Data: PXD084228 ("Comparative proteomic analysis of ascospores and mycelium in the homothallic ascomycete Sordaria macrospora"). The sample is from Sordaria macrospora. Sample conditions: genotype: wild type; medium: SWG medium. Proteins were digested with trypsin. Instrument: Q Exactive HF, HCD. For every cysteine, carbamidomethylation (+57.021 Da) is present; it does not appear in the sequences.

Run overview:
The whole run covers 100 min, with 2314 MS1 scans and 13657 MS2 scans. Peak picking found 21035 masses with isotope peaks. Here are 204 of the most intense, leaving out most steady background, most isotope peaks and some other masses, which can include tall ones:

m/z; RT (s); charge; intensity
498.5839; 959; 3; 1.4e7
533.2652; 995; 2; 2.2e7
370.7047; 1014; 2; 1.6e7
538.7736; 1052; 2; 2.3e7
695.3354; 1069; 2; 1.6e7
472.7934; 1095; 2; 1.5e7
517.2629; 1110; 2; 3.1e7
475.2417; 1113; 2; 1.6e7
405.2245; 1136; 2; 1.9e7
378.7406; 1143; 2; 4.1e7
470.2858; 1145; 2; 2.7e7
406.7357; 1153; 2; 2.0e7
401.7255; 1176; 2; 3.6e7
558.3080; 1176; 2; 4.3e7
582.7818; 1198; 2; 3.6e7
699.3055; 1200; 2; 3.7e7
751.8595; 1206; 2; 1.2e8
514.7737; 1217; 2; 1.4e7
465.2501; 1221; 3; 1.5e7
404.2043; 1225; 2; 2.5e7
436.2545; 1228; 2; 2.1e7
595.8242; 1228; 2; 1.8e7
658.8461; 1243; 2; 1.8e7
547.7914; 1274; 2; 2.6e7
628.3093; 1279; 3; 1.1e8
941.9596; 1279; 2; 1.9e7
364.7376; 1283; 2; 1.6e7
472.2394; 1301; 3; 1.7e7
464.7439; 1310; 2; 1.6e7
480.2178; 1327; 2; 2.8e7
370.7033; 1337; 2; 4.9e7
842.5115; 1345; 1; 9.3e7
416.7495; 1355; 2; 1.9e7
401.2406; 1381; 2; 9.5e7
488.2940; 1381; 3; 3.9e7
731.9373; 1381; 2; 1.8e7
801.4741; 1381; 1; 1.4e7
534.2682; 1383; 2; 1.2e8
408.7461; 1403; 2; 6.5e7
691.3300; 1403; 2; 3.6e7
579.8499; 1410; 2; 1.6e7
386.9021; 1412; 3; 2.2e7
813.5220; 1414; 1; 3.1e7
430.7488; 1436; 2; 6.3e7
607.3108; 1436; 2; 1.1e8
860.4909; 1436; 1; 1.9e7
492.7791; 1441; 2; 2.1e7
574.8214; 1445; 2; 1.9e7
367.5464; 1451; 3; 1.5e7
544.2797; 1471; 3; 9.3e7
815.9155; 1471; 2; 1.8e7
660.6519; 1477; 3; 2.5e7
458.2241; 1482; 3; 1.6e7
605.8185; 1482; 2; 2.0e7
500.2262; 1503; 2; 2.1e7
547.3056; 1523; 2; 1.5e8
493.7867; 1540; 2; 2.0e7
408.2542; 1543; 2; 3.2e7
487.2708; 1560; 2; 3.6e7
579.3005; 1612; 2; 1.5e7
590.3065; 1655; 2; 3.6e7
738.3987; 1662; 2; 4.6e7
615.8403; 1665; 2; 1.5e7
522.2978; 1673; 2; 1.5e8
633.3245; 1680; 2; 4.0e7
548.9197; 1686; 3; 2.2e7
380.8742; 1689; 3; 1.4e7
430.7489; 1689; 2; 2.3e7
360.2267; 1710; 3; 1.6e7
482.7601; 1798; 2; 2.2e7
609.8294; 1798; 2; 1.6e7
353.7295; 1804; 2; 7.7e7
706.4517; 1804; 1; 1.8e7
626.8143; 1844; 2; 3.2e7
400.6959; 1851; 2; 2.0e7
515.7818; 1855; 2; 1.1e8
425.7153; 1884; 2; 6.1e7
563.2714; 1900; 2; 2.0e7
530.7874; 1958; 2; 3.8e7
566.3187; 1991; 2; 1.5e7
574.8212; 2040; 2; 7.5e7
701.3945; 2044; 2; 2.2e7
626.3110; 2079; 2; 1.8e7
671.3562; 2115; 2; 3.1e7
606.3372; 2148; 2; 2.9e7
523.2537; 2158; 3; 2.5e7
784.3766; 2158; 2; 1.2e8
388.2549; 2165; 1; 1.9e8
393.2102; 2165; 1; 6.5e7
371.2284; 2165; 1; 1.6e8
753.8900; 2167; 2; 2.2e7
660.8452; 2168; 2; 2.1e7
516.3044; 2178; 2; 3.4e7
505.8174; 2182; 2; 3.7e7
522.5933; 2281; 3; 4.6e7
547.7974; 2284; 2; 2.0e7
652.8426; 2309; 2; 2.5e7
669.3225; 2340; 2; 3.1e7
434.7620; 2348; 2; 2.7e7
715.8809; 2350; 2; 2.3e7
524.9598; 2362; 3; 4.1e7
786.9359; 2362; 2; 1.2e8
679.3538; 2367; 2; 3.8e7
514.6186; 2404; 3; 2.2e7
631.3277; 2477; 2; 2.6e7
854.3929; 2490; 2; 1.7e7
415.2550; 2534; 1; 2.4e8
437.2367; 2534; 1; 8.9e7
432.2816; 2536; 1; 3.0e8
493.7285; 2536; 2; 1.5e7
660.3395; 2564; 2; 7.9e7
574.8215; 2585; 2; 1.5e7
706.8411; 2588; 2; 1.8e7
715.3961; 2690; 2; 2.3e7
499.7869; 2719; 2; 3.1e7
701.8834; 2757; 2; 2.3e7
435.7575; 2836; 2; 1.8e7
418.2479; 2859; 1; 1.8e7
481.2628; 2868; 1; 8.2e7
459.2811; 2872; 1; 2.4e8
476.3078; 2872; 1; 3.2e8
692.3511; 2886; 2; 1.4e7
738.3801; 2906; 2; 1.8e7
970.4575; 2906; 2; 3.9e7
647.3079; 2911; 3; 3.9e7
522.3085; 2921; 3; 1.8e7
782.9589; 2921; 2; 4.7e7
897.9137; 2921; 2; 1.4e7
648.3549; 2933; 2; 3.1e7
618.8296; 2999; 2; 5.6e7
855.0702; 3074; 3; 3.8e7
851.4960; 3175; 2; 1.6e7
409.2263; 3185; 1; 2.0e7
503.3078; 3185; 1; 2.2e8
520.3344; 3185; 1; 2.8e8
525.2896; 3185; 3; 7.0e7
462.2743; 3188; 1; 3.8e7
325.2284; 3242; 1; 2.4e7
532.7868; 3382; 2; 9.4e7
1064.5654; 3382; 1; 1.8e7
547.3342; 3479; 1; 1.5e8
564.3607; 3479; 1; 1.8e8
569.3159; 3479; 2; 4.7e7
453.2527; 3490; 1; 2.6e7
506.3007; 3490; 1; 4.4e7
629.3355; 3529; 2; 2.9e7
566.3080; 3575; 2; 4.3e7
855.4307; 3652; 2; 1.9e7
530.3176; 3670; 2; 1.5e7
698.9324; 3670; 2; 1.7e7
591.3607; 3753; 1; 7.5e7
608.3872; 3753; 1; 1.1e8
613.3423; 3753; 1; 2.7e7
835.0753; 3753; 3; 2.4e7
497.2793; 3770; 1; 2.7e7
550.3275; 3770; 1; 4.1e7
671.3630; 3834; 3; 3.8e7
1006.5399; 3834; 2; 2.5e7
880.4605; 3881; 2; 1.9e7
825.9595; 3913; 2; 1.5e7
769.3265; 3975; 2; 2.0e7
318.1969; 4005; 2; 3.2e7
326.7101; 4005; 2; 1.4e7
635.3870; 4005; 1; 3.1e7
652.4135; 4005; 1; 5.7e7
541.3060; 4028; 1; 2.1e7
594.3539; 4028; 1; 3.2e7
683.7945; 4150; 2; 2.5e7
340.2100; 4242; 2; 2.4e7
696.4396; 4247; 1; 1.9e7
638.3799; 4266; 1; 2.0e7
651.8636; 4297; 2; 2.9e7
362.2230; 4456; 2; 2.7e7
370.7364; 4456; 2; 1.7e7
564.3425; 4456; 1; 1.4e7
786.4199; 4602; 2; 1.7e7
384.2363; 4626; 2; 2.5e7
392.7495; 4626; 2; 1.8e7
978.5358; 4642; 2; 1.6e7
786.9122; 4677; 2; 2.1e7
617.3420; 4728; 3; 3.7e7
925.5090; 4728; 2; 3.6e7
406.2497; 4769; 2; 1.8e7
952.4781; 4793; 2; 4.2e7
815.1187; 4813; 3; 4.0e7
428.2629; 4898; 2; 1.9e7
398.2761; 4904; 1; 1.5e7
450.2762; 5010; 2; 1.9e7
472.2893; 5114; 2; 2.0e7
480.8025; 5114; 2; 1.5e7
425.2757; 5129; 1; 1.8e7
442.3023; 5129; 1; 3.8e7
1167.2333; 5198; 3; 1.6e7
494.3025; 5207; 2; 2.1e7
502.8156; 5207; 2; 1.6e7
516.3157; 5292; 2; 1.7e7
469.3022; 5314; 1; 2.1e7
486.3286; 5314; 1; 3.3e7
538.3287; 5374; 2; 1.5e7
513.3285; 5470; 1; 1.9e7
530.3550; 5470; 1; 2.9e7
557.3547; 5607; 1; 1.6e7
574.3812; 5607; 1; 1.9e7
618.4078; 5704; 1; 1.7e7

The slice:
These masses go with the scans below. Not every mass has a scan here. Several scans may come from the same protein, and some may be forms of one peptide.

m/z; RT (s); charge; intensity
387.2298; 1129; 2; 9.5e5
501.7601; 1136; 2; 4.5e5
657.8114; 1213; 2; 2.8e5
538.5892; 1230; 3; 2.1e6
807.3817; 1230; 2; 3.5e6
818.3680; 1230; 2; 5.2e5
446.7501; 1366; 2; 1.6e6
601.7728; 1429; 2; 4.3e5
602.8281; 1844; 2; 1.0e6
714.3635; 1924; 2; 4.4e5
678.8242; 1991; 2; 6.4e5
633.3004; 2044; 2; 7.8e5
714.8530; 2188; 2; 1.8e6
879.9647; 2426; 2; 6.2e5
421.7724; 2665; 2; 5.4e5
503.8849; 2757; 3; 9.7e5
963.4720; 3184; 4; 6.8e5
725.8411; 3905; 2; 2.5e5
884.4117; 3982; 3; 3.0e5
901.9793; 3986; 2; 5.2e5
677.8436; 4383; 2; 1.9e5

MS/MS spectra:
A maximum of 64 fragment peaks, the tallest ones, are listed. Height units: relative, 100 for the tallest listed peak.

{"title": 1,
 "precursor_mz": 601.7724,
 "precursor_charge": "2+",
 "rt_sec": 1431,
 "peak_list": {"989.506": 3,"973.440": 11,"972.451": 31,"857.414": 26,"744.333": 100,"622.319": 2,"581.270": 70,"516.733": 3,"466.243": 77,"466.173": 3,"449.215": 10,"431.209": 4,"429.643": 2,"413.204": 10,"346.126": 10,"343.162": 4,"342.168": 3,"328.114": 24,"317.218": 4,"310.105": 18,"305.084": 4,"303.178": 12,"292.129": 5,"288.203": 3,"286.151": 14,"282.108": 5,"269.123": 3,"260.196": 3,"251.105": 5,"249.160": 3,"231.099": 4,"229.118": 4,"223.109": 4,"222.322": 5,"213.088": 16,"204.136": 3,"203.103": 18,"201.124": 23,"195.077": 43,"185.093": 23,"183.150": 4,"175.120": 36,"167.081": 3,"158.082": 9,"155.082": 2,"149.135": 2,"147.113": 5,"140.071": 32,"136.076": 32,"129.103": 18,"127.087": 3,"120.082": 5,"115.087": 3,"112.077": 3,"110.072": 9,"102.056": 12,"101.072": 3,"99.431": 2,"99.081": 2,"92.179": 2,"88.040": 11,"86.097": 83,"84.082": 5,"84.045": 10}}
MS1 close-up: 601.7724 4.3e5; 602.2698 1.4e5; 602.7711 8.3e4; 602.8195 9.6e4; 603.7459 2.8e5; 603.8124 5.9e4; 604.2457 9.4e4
Peptide call: ETDLYDYQR
Probability correct: 99%
Interpreted peaks: Imm-E-H2O 84.045; Imm-L/I 86.097; Imm-D 88.040; Imm-Q 101.072; a(1) 102.056; Imm-Y 136.076; y(1) 175.120; DL-CO internal 201.124; a(2) 203.103; b(2)-H2O 213.088; DL internal 229.118; b(2) 231.099; y(2)-NH3 286.151; YQ internal 292.129; y(2) 303.178; b(3)-H2O 328.114; b(3) 346.126; y(3)-NH3 449.215; y(3) 466.243; y(4) 581.270; y(5) 744.333; y(6) 857.414; y(7) 972.451

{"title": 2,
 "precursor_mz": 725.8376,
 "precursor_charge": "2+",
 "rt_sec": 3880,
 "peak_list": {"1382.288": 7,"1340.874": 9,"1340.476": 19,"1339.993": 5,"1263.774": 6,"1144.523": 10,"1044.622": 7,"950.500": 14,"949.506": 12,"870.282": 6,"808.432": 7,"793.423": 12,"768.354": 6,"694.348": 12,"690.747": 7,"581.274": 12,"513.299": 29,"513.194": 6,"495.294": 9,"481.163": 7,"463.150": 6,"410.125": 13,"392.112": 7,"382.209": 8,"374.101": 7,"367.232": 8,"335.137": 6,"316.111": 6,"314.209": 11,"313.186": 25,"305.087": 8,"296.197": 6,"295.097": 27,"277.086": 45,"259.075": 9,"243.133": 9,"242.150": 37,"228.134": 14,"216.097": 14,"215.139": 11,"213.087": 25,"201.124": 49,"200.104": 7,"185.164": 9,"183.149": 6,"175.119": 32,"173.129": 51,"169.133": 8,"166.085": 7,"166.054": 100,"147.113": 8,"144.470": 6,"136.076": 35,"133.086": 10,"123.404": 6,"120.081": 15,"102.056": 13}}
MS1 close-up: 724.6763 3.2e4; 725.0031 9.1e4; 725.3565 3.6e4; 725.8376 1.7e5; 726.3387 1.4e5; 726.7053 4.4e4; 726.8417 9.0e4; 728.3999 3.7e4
Peptide call: SIIQALESQADEM[Oxidation]
Probability correct: 90%
Interpreted peaks: Imm-E 102.056; y(1) 166.054; a(2) 173.129; QA internal 200.104; b(2) 201.124; LE-CO internal 215.139; SQ internal 216.097; IQ internal 242.150; LE internal 243.133; y(2)-H2O 277.086; y(2) 295.097; b(3)-H2O 296.197; IQA internal 313.186; b(3) 314.209; y(3)-H2O 392.112; y(3) 410.125; y(4)-H2O 463.150; y(4) 481.163; b(5)-H2O 495.294

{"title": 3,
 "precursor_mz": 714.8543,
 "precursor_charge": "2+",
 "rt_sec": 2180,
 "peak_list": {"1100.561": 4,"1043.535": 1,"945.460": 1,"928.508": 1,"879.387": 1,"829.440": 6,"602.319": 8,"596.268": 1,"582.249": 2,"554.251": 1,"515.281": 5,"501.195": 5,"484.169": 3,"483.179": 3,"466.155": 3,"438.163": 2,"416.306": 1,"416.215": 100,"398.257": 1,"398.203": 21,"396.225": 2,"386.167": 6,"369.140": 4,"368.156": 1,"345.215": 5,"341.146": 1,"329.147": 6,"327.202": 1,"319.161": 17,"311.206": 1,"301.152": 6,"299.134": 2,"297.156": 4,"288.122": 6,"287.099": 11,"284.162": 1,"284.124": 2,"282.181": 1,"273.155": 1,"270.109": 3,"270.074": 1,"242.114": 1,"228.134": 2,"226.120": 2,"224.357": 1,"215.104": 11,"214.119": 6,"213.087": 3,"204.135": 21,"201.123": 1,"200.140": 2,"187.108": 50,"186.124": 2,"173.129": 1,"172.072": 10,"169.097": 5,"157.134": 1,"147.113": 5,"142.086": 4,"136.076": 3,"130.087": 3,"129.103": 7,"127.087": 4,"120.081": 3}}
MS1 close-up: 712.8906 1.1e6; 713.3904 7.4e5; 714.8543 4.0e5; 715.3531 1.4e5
Peptide call: DVNGDVNLSVPN[Deamidated]GK
Probability correct: 99%
Interpreted peaks: y(1)-H2O 129.103; y(1)-NH3 130.087; y(1) 147.113; NG internal 172.072; LS-CO internal 173.129; y(2)-H2O 186.124; a(2) 187.108; NL-CO internal 200.140; LS internal 201.123; y(2) 204.135; PN[Deamidated] internal 213.087; VN internal 214.119; b(2) 215.104; NL internal 228.134; PN[Deamidated]G internal 270.109; SVP internal 284.162; NGD internal 287.099; a(3) 301.152; y(3) 319.161; VNL internal 327.202; b(3) 329.147; b(4)-H2O 368.156; b(4)-NH3 369.140; b(4) 386.167; y(4)-H2O 398.203; y(4) 416.215; b(5)-H2O 483.179; b(5)-NH3 484.169; b(5) 501.195; y(5) 515.281; b(6)-H2O 582.249; y(6) 602.319; y(8) 829.440; y(9) 928.508; y(10) 1043.535; y(11) 1100.561

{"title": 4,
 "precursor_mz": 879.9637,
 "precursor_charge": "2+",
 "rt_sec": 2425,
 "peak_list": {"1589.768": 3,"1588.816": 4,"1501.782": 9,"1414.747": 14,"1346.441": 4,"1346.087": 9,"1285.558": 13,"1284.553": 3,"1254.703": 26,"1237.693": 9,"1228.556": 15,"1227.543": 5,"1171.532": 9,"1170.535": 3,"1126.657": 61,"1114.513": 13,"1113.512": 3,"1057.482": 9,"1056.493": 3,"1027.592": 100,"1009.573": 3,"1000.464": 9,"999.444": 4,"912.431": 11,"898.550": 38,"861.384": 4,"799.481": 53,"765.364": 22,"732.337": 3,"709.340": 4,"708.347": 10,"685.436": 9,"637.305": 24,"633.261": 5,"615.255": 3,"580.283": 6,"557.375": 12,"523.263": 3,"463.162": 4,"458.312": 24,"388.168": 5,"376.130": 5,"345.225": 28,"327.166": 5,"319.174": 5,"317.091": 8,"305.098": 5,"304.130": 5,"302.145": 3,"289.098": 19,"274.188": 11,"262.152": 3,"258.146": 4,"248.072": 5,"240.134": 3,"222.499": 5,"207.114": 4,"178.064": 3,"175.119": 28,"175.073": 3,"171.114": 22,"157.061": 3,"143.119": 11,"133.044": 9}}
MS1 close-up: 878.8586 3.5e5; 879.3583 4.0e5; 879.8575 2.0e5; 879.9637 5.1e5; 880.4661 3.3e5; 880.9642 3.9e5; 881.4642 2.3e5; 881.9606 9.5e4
Peptide call: unassigned

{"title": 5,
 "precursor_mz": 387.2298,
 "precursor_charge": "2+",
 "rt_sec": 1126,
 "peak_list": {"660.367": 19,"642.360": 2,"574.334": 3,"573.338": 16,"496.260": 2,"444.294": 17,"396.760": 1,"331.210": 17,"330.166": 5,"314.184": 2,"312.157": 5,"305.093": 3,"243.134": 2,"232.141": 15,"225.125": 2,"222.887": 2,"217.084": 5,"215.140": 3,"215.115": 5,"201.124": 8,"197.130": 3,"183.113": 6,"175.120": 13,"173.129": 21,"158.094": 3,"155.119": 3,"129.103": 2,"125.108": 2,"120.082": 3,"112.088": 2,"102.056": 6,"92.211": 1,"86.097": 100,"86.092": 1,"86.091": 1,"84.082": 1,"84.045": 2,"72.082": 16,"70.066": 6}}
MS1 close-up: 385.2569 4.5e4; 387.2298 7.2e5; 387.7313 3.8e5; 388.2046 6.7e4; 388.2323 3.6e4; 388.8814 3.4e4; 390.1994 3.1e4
Peptide call: LSELVGR
Probability correct: 99%
Interpreted peaks: Imm-V 72.082; Imm-E-H2O 84.045; Imm-L/I 86.097; Imm-E 102.056; Imm-R-NH3 112.088; y(1)-NH3 158.094; a(2) 173.129; y(1) 175.120; b(2)-H2O 183.113; b(2) 201.124; y(2)-NH3 215.115; EL-CO internal 215.140; SE internal 217.084; EL-H2O internal 225.125; y(2) 232.141; EL internal 243.134; b(3)-H2O 312.157; y(3)-NH3 314.184; b(3) 330.166; y(3) 331.210; y(4) 444.294; y(5) 573.338; y(6)-H2O 642.360; y(6) 660.367

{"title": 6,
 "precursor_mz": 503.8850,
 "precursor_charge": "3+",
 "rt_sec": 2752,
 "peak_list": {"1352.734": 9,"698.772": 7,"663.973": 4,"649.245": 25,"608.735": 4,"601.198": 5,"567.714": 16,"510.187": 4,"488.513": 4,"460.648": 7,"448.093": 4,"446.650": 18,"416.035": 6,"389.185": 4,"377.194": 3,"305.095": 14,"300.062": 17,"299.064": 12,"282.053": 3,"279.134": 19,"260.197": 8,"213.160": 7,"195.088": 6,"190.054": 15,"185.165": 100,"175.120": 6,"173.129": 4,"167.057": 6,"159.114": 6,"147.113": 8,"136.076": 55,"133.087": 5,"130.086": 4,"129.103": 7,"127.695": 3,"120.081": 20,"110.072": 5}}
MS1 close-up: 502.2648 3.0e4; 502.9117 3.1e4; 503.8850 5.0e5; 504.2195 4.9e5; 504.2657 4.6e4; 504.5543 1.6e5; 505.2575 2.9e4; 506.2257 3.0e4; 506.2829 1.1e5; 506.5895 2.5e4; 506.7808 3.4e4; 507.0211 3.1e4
Peptide call: no confident match

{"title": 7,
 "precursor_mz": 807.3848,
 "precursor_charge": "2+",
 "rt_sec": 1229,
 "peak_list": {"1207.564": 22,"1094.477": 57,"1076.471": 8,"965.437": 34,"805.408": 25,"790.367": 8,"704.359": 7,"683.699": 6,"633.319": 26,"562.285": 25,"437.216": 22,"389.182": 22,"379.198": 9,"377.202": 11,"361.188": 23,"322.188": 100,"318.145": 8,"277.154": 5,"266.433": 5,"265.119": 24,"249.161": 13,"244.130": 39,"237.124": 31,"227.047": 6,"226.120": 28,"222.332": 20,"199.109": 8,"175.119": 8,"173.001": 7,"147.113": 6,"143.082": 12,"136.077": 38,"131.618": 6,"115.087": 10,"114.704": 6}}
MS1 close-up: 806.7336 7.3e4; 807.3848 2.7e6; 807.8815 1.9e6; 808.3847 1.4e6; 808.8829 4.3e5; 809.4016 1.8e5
Peptide call: AATYIECTAAGQTEK
Probability correct: 99%
Interpreted peaks: a(2) 115.087; Imm-Y 136.077; b(2) 143.082; y(1) 147.113; b(3)-H2O 226.120; TY-CO internal 237.124; b(3) 244.130; YI-CO internal 249.161; TY internal 265.119; YI internal 277.154; y(3) 377.202; b(4)-H2O 389.182; y(5) 562.285; y(6) 633.319; y(7) 704.359; y(8) 805.408; y(9) 965.437; y(10)-H2O 1076.471; y(10) 1094.477; y(11) 1207.564

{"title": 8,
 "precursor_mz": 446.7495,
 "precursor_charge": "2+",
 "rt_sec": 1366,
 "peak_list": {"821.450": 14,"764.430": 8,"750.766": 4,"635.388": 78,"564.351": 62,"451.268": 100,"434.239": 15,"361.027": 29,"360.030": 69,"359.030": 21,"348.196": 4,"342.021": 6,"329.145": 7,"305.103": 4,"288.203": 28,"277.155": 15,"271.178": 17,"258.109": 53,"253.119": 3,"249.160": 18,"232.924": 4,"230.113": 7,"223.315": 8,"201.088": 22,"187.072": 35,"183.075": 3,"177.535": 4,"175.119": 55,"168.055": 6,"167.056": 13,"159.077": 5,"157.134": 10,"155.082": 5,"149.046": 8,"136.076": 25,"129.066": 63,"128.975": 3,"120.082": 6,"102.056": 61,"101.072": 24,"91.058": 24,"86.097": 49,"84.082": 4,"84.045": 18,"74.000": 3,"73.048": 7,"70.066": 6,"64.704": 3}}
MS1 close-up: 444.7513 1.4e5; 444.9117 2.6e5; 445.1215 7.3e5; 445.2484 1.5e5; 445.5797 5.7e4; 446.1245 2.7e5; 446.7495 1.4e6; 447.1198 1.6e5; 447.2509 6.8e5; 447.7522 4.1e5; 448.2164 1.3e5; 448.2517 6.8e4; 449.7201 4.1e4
Peptide call: AGEAIYLR
Probability correct: 99%
Interpreted peaks: Imm-E-H2O 84.045; Imm-L/I 86.097; a(2) 101.072; Imm-E 102.056; b(2) 129.066; Imm-Y 136.076; GE-CO internal 159.077; y(1) 175.119; EA-H2O internal 183.075; GE internal 187.072; EA internal 201.088; a(3) 230.113; IY-CO internal 249.160; b(3) 258.109; y(2)-NH3 271.178; IY internal 277.155; y(2) 288.203; b(4) 329.145; y(3)-NH3 434.239; y(3) 451.268; y(4) 564.351; y(5) 635.388; y(6) 764.430; y(7) 821.450

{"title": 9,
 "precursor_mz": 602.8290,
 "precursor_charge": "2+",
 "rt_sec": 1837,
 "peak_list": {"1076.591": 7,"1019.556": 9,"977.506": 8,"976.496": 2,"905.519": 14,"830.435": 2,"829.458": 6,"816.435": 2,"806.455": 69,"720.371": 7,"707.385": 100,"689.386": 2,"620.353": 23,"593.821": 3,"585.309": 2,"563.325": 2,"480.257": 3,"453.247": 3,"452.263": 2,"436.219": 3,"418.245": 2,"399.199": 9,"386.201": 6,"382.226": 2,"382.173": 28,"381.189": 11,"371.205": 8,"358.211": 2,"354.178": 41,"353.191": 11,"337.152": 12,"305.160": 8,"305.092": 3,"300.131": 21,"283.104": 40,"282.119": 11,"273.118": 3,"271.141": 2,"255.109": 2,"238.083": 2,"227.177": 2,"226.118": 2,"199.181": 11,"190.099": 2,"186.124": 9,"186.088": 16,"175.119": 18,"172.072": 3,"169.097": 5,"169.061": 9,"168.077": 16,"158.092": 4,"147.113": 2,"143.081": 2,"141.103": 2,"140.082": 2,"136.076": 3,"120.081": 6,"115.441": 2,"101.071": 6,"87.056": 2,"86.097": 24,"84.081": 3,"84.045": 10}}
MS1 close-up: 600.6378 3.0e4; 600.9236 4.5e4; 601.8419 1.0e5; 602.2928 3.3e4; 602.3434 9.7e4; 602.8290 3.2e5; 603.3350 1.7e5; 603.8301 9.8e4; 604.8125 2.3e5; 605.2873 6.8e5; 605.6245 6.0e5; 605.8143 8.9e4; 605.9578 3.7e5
Peptide call: QGNVVSGGALFR
Probability correct: 99%
Interpreted peaks: Imm-Q-NH3 84.045; Imm-L/I 86.097; Imm-N 87.056; a(1) 101.071; Imm-F 120.081; a(2) 158.092; b(2)-H2O 168.077; b(2)-NH3 169.061; GN internal 172.072; y(1) 175.119; b(2) 186.088; GNV internal 271.141; SGGA internal 273.118; b(3)-H2O 282.119; b(3)-NH3 283.104; b(3) 300.131; y(2)-NH3 305.160; a(4) 371.205; b(4)-H2O 381.189; b(4)-NH3 382.173; b(4) 399.199; y(3)-NH3 418.245; b(5)-H2O 480.257; y(5) 563.325; p-H2O++ 593.821; y(6) 620.353; y(7) 707.385; y(8) 806.455; y(9) 905.519; y(10) 1019.556; y(11) 1076.591

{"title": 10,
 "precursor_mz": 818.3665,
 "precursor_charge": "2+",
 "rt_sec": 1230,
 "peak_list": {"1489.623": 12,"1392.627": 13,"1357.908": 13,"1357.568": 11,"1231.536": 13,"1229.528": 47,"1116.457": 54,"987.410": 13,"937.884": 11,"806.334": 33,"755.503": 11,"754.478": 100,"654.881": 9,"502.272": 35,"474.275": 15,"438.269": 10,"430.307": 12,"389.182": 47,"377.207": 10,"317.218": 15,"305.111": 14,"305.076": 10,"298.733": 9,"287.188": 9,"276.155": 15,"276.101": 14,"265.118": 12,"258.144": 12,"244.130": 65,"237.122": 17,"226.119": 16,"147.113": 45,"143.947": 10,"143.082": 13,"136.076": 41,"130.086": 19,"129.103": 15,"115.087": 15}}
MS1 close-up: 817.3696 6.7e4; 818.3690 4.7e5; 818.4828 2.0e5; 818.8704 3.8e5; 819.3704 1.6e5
Against scan 7, this peptide measures about 21.96 Da heavier. The peaks in common include scan 7's b(2), b(3), y(1) and y(3). Shifted by that mass: that scan's y(10) to 1116.457, y(11) to 1229.528.
Peptide call: AATYIECTAAGQTEK, carrying a sodium ion in place of a proton (+21.982 Da) at an undetermined site
Probability correct: 90%
Interpreted peaks: a(2) 115.087; y(1)-H2O 129.103; y(1)-NH3 130.086; Imm-Y 136.076; b(2) 143.082; y(1) 147.113; b(3)-H2O 226.119; TY-CO internal 237.122; b(3) 244.130; y(2)-H2O 258.144; TY internal 265.118; y(2) 276.155; y(3) 377.207; b(4)-H2O 389.182; b(5)-H2O 502.272; y(10) 1116.457; y(11) 1229.528; y(12) 1392.627; b(14) 1489.623

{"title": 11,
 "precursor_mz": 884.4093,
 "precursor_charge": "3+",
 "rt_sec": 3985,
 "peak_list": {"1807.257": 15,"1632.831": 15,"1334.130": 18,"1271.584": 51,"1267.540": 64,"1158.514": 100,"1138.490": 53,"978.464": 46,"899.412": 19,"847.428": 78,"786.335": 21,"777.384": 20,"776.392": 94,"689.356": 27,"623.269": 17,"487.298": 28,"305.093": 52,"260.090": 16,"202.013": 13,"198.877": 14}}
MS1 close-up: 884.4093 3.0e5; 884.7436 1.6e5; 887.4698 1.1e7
Peptide call: ADDIHAYISGDIIECMASSDNVVR
Probability correct: 99%
Interpreted peaks: y(4) 487.298; b(6) 623.269; y(6) 689.356; y(7) 776.392; b(7) 786.335; y(8) 847.428; b(8) 899.412; y(9) 978.464; y(10) 1138.490; b(11) 1158.514; y(11) 1267.540; b(12) 1271.584

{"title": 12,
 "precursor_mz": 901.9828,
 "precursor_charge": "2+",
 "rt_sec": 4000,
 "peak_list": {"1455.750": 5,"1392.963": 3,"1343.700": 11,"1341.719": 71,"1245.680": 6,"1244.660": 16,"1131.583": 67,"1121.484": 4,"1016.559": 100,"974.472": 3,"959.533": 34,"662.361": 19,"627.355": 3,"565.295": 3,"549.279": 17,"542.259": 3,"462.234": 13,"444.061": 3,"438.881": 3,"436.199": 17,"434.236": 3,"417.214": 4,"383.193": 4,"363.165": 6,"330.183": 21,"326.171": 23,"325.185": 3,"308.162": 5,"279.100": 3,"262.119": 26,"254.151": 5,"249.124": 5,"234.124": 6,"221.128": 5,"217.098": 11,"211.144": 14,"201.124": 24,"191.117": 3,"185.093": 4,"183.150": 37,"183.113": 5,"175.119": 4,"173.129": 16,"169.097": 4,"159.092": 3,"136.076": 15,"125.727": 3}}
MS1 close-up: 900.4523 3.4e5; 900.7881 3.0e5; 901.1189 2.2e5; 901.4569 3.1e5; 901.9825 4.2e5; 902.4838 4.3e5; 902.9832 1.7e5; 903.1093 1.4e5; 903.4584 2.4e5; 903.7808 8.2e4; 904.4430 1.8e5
Peptide call: VTFNPIDGPSIIICTR
Probability correct: 99%
Interpreted peaks: a(2) 173.129; y(1) 175.119; b(2)-H2O 183.113; PI-CO internal 183.150; PS internal 185.093; b(2) 201.124; PI internal 211.144; TF-CO internal 221.128; FN-CO internal 234.124; TF internal 249.124; FN internal 262.119; NPI internal 325.185; PID internal 326.171; b(3)-H2O 330.183; TFN internal 363.165; PIDG internal 383.193; a(4) 434.236; y(3) 436.199; b(4) 462.234; b(5)-NH3 542.259; y(4) 549.279; y(5) 662.361; y(8) 959.533; y(9) 1016.559; y(10) 1131.583; y(11) 1244.660; y(12) 1341.719; y(13) 1455.750

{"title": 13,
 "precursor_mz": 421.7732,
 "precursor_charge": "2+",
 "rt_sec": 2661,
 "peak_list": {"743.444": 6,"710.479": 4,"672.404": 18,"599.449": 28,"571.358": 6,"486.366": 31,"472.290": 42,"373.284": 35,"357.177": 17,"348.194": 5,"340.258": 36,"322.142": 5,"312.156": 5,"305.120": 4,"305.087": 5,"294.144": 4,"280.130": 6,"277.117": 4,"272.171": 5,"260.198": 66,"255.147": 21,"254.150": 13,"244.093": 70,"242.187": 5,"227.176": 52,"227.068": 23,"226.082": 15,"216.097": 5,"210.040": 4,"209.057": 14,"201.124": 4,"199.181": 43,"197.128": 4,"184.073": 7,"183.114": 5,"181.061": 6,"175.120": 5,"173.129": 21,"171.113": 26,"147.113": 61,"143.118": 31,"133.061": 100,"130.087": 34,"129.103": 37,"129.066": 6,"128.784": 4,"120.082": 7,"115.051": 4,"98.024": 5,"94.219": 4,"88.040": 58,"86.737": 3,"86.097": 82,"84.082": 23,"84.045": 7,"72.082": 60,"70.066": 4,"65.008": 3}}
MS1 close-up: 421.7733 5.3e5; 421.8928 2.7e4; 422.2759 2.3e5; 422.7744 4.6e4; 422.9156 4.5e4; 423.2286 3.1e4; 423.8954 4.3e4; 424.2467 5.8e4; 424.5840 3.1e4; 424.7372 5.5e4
Peptide call: DQLLLLK
Probability correct: 99%
Interpreted peaks: Imm-Q-NH3 84.045; Imm-K-NH3 84.082; Imm-L/I 86.097; a(1) 88.040; y(1)-H2O 129.103; y(1)-NH3 130.087; y(1) 147.113; LL-CO internal 199.181; a(2) 216.097; b(2)-H2O 226.082; b(2)-NH3 227.068; LL internal 227.176; y(2)-H2O 242.187; b(2) 244.093; y(2) 260.198; LLL internal 340.258; b(3) 357.177; y(3) 373.284; y(4) 486.366; y(5) 599.449; y(6)-NH3 710.479

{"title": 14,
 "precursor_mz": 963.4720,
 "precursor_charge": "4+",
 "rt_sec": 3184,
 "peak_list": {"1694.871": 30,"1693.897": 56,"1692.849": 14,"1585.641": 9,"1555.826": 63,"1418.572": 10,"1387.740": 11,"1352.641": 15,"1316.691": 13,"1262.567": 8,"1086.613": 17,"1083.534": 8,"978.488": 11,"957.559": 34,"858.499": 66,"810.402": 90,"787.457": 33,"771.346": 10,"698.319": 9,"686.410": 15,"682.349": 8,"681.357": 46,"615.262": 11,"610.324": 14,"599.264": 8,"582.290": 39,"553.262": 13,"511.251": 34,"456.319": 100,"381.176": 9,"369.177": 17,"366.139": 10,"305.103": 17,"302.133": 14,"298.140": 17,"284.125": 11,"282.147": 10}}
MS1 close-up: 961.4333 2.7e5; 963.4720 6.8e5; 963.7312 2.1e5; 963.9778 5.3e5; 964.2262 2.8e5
Peptide call: APEAAAAVEPATEATAEGPTTEETPAATEEVATTEPIVK
Probability correct: 90%
Interpreted peaks: EGP internal 284.125; b(3) 298.140; ATE internal 302.133; b(4) 369.177; y(4) 456.319; b(6) 511.251; b(7) 582.290; PAATEE internal 599.264; b(8) 681.357; y(6) 686.410; y(7) 787.457; b(9) 810.402; y(8) 858.499; y(9) 957.559; b(11) 978.488; y(10) 1086.613; y(12) 1316.691; y(13) 1387.740; y(15) 1555.826

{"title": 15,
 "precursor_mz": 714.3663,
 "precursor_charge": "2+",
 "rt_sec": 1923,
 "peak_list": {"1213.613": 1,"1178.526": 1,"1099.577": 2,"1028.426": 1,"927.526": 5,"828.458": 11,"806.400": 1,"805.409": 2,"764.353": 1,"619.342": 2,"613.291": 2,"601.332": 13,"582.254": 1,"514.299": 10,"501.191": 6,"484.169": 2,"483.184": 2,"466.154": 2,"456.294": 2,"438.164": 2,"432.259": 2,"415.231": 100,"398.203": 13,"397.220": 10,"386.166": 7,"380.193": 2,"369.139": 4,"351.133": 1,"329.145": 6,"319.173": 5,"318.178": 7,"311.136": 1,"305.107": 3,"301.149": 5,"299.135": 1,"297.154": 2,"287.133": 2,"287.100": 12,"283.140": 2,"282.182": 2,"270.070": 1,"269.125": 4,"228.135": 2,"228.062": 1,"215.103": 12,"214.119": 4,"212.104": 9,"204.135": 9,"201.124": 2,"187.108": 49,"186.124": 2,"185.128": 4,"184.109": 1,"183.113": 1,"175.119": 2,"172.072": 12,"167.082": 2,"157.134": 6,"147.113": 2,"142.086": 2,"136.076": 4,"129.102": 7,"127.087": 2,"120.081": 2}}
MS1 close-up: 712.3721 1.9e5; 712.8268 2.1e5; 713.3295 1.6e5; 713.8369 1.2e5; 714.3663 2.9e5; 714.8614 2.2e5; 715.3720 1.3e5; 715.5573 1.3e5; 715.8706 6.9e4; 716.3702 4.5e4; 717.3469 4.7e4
Compared with scan 3, the neutral mass is about 0.98 Da lighter. Recurring here: scan 3's b(2), b(3), b(4), b(5), y(1) and y(2). Moved by the same mass: scan 3's y(3) to 318.178, y(4) to 415.231, y(5) to 514.299, y(6) to 601.332, y(8) to 828.458.
Peptide call: DVNGDVNLSVPNGK
Probability correct: 99%
Interpreted peaks: y(1)-H2O 129.102; y(1) 147.113; NG internal 172.072; LS-H2O internal 183.113; PN-CO internal 184.109; y(2)-H2O 186.124; a(2) 187.108; LS internal 201.124; y(2) 204.135; PN internal 212.104; VN internal 214.119; b(2) 215.103; NL internal 228.135; PNG internal 269.125; NGD internal 287.100; a(3) 301.149; b(3)-H2O 311.136; y(3) 318.178; b(3) 329.145; b(4)-NH3 369.139; b(4) 386.166; y(4)-H2O 397.220; y(4)-NH3 398.203; y(4) 415.231; b(5)-H2O 483.184; b(5)-NH3 484.169; b(5) 501.191; y(5) 514.299; b(6)-H2O 582.254; y(6) 601.332; y(8) 828.458; y(9) 927.526; y(11) 1099.577; y(12) 1213.613

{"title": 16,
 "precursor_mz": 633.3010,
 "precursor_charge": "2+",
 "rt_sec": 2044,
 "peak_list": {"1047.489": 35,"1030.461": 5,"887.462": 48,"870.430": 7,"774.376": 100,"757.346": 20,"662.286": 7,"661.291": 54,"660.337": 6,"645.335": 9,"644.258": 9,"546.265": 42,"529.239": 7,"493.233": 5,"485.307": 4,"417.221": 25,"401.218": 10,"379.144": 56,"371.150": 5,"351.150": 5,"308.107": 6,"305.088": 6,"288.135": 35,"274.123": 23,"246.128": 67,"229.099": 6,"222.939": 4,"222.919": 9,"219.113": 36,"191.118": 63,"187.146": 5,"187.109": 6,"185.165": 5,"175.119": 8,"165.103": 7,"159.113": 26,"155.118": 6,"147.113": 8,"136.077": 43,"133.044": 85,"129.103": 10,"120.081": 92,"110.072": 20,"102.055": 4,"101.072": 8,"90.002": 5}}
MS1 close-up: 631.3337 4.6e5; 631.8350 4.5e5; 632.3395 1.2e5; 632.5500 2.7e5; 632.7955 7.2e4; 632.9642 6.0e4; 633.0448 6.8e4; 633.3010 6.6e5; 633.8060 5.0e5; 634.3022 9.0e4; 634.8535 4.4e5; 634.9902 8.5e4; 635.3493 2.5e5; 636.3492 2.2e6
Peptide call: AFCILDEQRN
Probability correct: 99%
Interpreted peaks: Imm-Q 101.072; Imm-E 102.055; Imm-F 120.081; Imm-C(cam) 133.044; a(2) 191.118; b(2) 219.113; CI-CO internal 246.128; CI internal 274.123; FC internal 308.107; a(3) 351.150; b(3) 379.144; y(3) 417.221; y(4)-NH3 529.239; y(4) 546.265; y(5)-NH3 644.258; y(5) 661.291; y(6)-NH3 757.346; y(6) 774.376; y(7)-NH3 870.430; y(7) 887.462; y(8)-NH3 1030.461; y(8) 1047.489

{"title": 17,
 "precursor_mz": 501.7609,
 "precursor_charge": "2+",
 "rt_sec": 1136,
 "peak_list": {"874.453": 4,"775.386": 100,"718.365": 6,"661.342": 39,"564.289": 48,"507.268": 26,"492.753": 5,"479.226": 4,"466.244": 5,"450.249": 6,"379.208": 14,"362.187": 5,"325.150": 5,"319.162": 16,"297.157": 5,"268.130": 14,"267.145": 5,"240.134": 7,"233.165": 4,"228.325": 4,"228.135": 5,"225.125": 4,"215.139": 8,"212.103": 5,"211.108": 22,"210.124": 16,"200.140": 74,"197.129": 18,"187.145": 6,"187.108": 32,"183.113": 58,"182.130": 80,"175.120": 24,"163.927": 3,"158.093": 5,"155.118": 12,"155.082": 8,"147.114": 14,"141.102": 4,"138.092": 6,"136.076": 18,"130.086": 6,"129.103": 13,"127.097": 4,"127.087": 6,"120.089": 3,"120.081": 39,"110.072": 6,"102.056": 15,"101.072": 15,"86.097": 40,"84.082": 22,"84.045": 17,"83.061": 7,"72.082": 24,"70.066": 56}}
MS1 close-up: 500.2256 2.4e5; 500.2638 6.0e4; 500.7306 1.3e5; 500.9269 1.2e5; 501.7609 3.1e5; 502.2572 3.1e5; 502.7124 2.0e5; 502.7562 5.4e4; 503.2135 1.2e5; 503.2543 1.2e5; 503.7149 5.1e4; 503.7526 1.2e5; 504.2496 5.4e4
Peptide call: QVGGPGGAFGR
Probability correct: 99%
Interpreted peaks: Imm-P 70.066; Imm-V 72.082; Imm-Q-NH3 84.045; a(1) 101.072; Imm-F 120.081; GP-CO internal 127.087; GP internal 155.082; y(1)-NH3 158.093; y(1) 175.120; a(2) 200.140; b(2)-H2O 210.124; b(2)-NH3 211.108; GGP internal 212.103; b(2) 228.135; b(3)-H2O 267.145; b(3)-NH3 268.130; b(4)-NH3 325.150; y(3) 379.208; y(4) 450.249; b(6)-NH3 479.226; p-H2O++ 492.753; y(5) 507.268; y(6) 564.289; y(7) 661.342; y(8) 718.365; y(9) 775.386; y(10) 874.453

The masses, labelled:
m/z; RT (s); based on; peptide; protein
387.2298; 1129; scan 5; LSELVGR; Mannose-6-phosphate isomerase (A0A8S8ZS65)
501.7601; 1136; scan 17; QVGGPGGAFGR; MIF4G domain-containing protein (A0A8S8ZRA9)
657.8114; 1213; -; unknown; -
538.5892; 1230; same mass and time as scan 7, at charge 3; AATYIECTAAGQTEK; 2-isopropylmalate synthase (A0A8S8ZLV2)
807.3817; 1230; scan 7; AATYIECTAAGQTEK; 2-isopropylmalate synthase (A0A8S8ZLV2)
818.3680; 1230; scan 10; AATYIECTAAGQTEK with a sodium ion in place of a proton (+21.982 Da) (unlocalised); 2-isopropylmalate synthase (A0A8S8ZLV2)
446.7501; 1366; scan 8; AGEAIYLR; Mannose-6-phosphate isomerase (A0A8S8ZS65)
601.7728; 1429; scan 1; ETDLYDYQR; Uncharacterized protein (A0A8S8ZW50)
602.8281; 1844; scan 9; QGNVVSGGALFR; MIF4G domain-containing protein (A0A8S8ZRA9)
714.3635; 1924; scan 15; DVNGDVNLSVPNGK; 2-isopropylmalate synthase (A0A8S8ZLV2)
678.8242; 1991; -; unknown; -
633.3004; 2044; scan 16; AFCILDEQRN; Mannose-6-phosphate isomerase (A0A8S8ZS65)
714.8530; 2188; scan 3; DVNGDVNLSVPN[Deamidated]GK; 2-isopropylmalate synthase (A0A8S8ZLV2)
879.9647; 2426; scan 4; unknown; -
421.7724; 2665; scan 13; DQLLLLK; Uncharacterized protein (A0A8S8ZW50)
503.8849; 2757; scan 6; unknown; -
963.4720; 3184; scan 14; APEAAAAVEPATEATAEGPTTEETPAATEEVATTEPIVK; PH domain-containing protein (A0A8S9A1B3)
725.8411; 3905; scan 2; SIIQALESQADEM[Oxidation]; 2-isopropylmalate synthase (A0A8S8ZLV2)
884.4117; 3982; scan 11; ADDIHAYISGDIIECMASSDNVVR; Mannose-6-phosphate isomerase (A0A8S8ZS65)
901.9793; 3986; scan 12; VTFNPIDGPSIIICTR; Mannose-6-phosphate isomerase (A0A8S8ZS65)
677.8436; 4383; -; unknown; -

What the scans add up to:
- Scans 1 and 13: 2 peptides of Uncharacterized protein (SMACR_05521, A0A8S8ZW50). These scans cover residues 26-32 and 291-299 of its 445 residues.
- Scans 2, 3, 7, 10 and 15: 3 peptides of 2-isopropylmalate synthase (SMACR_05453, A0A8S8ZLV2). These scans cover residues 539-553 and 595-621 of its 621 residues.
- Scans 5, 8, 11, 12 and 16: 5 peptides of Mannose-6-phosphate isomerase (SMACR_06928, A0A8S8ZS65). These scans cover residues 195-201, 225-256, 339-354 and 396-405 of its 405 residues.
- Scans 9 and 17: 2 peptides of MIF4G domain-containing protein (SMACR_02142, A0A8S8ZRA9). These scans cover residues 1088-1099 and 1352-1362 of its 1426 residues.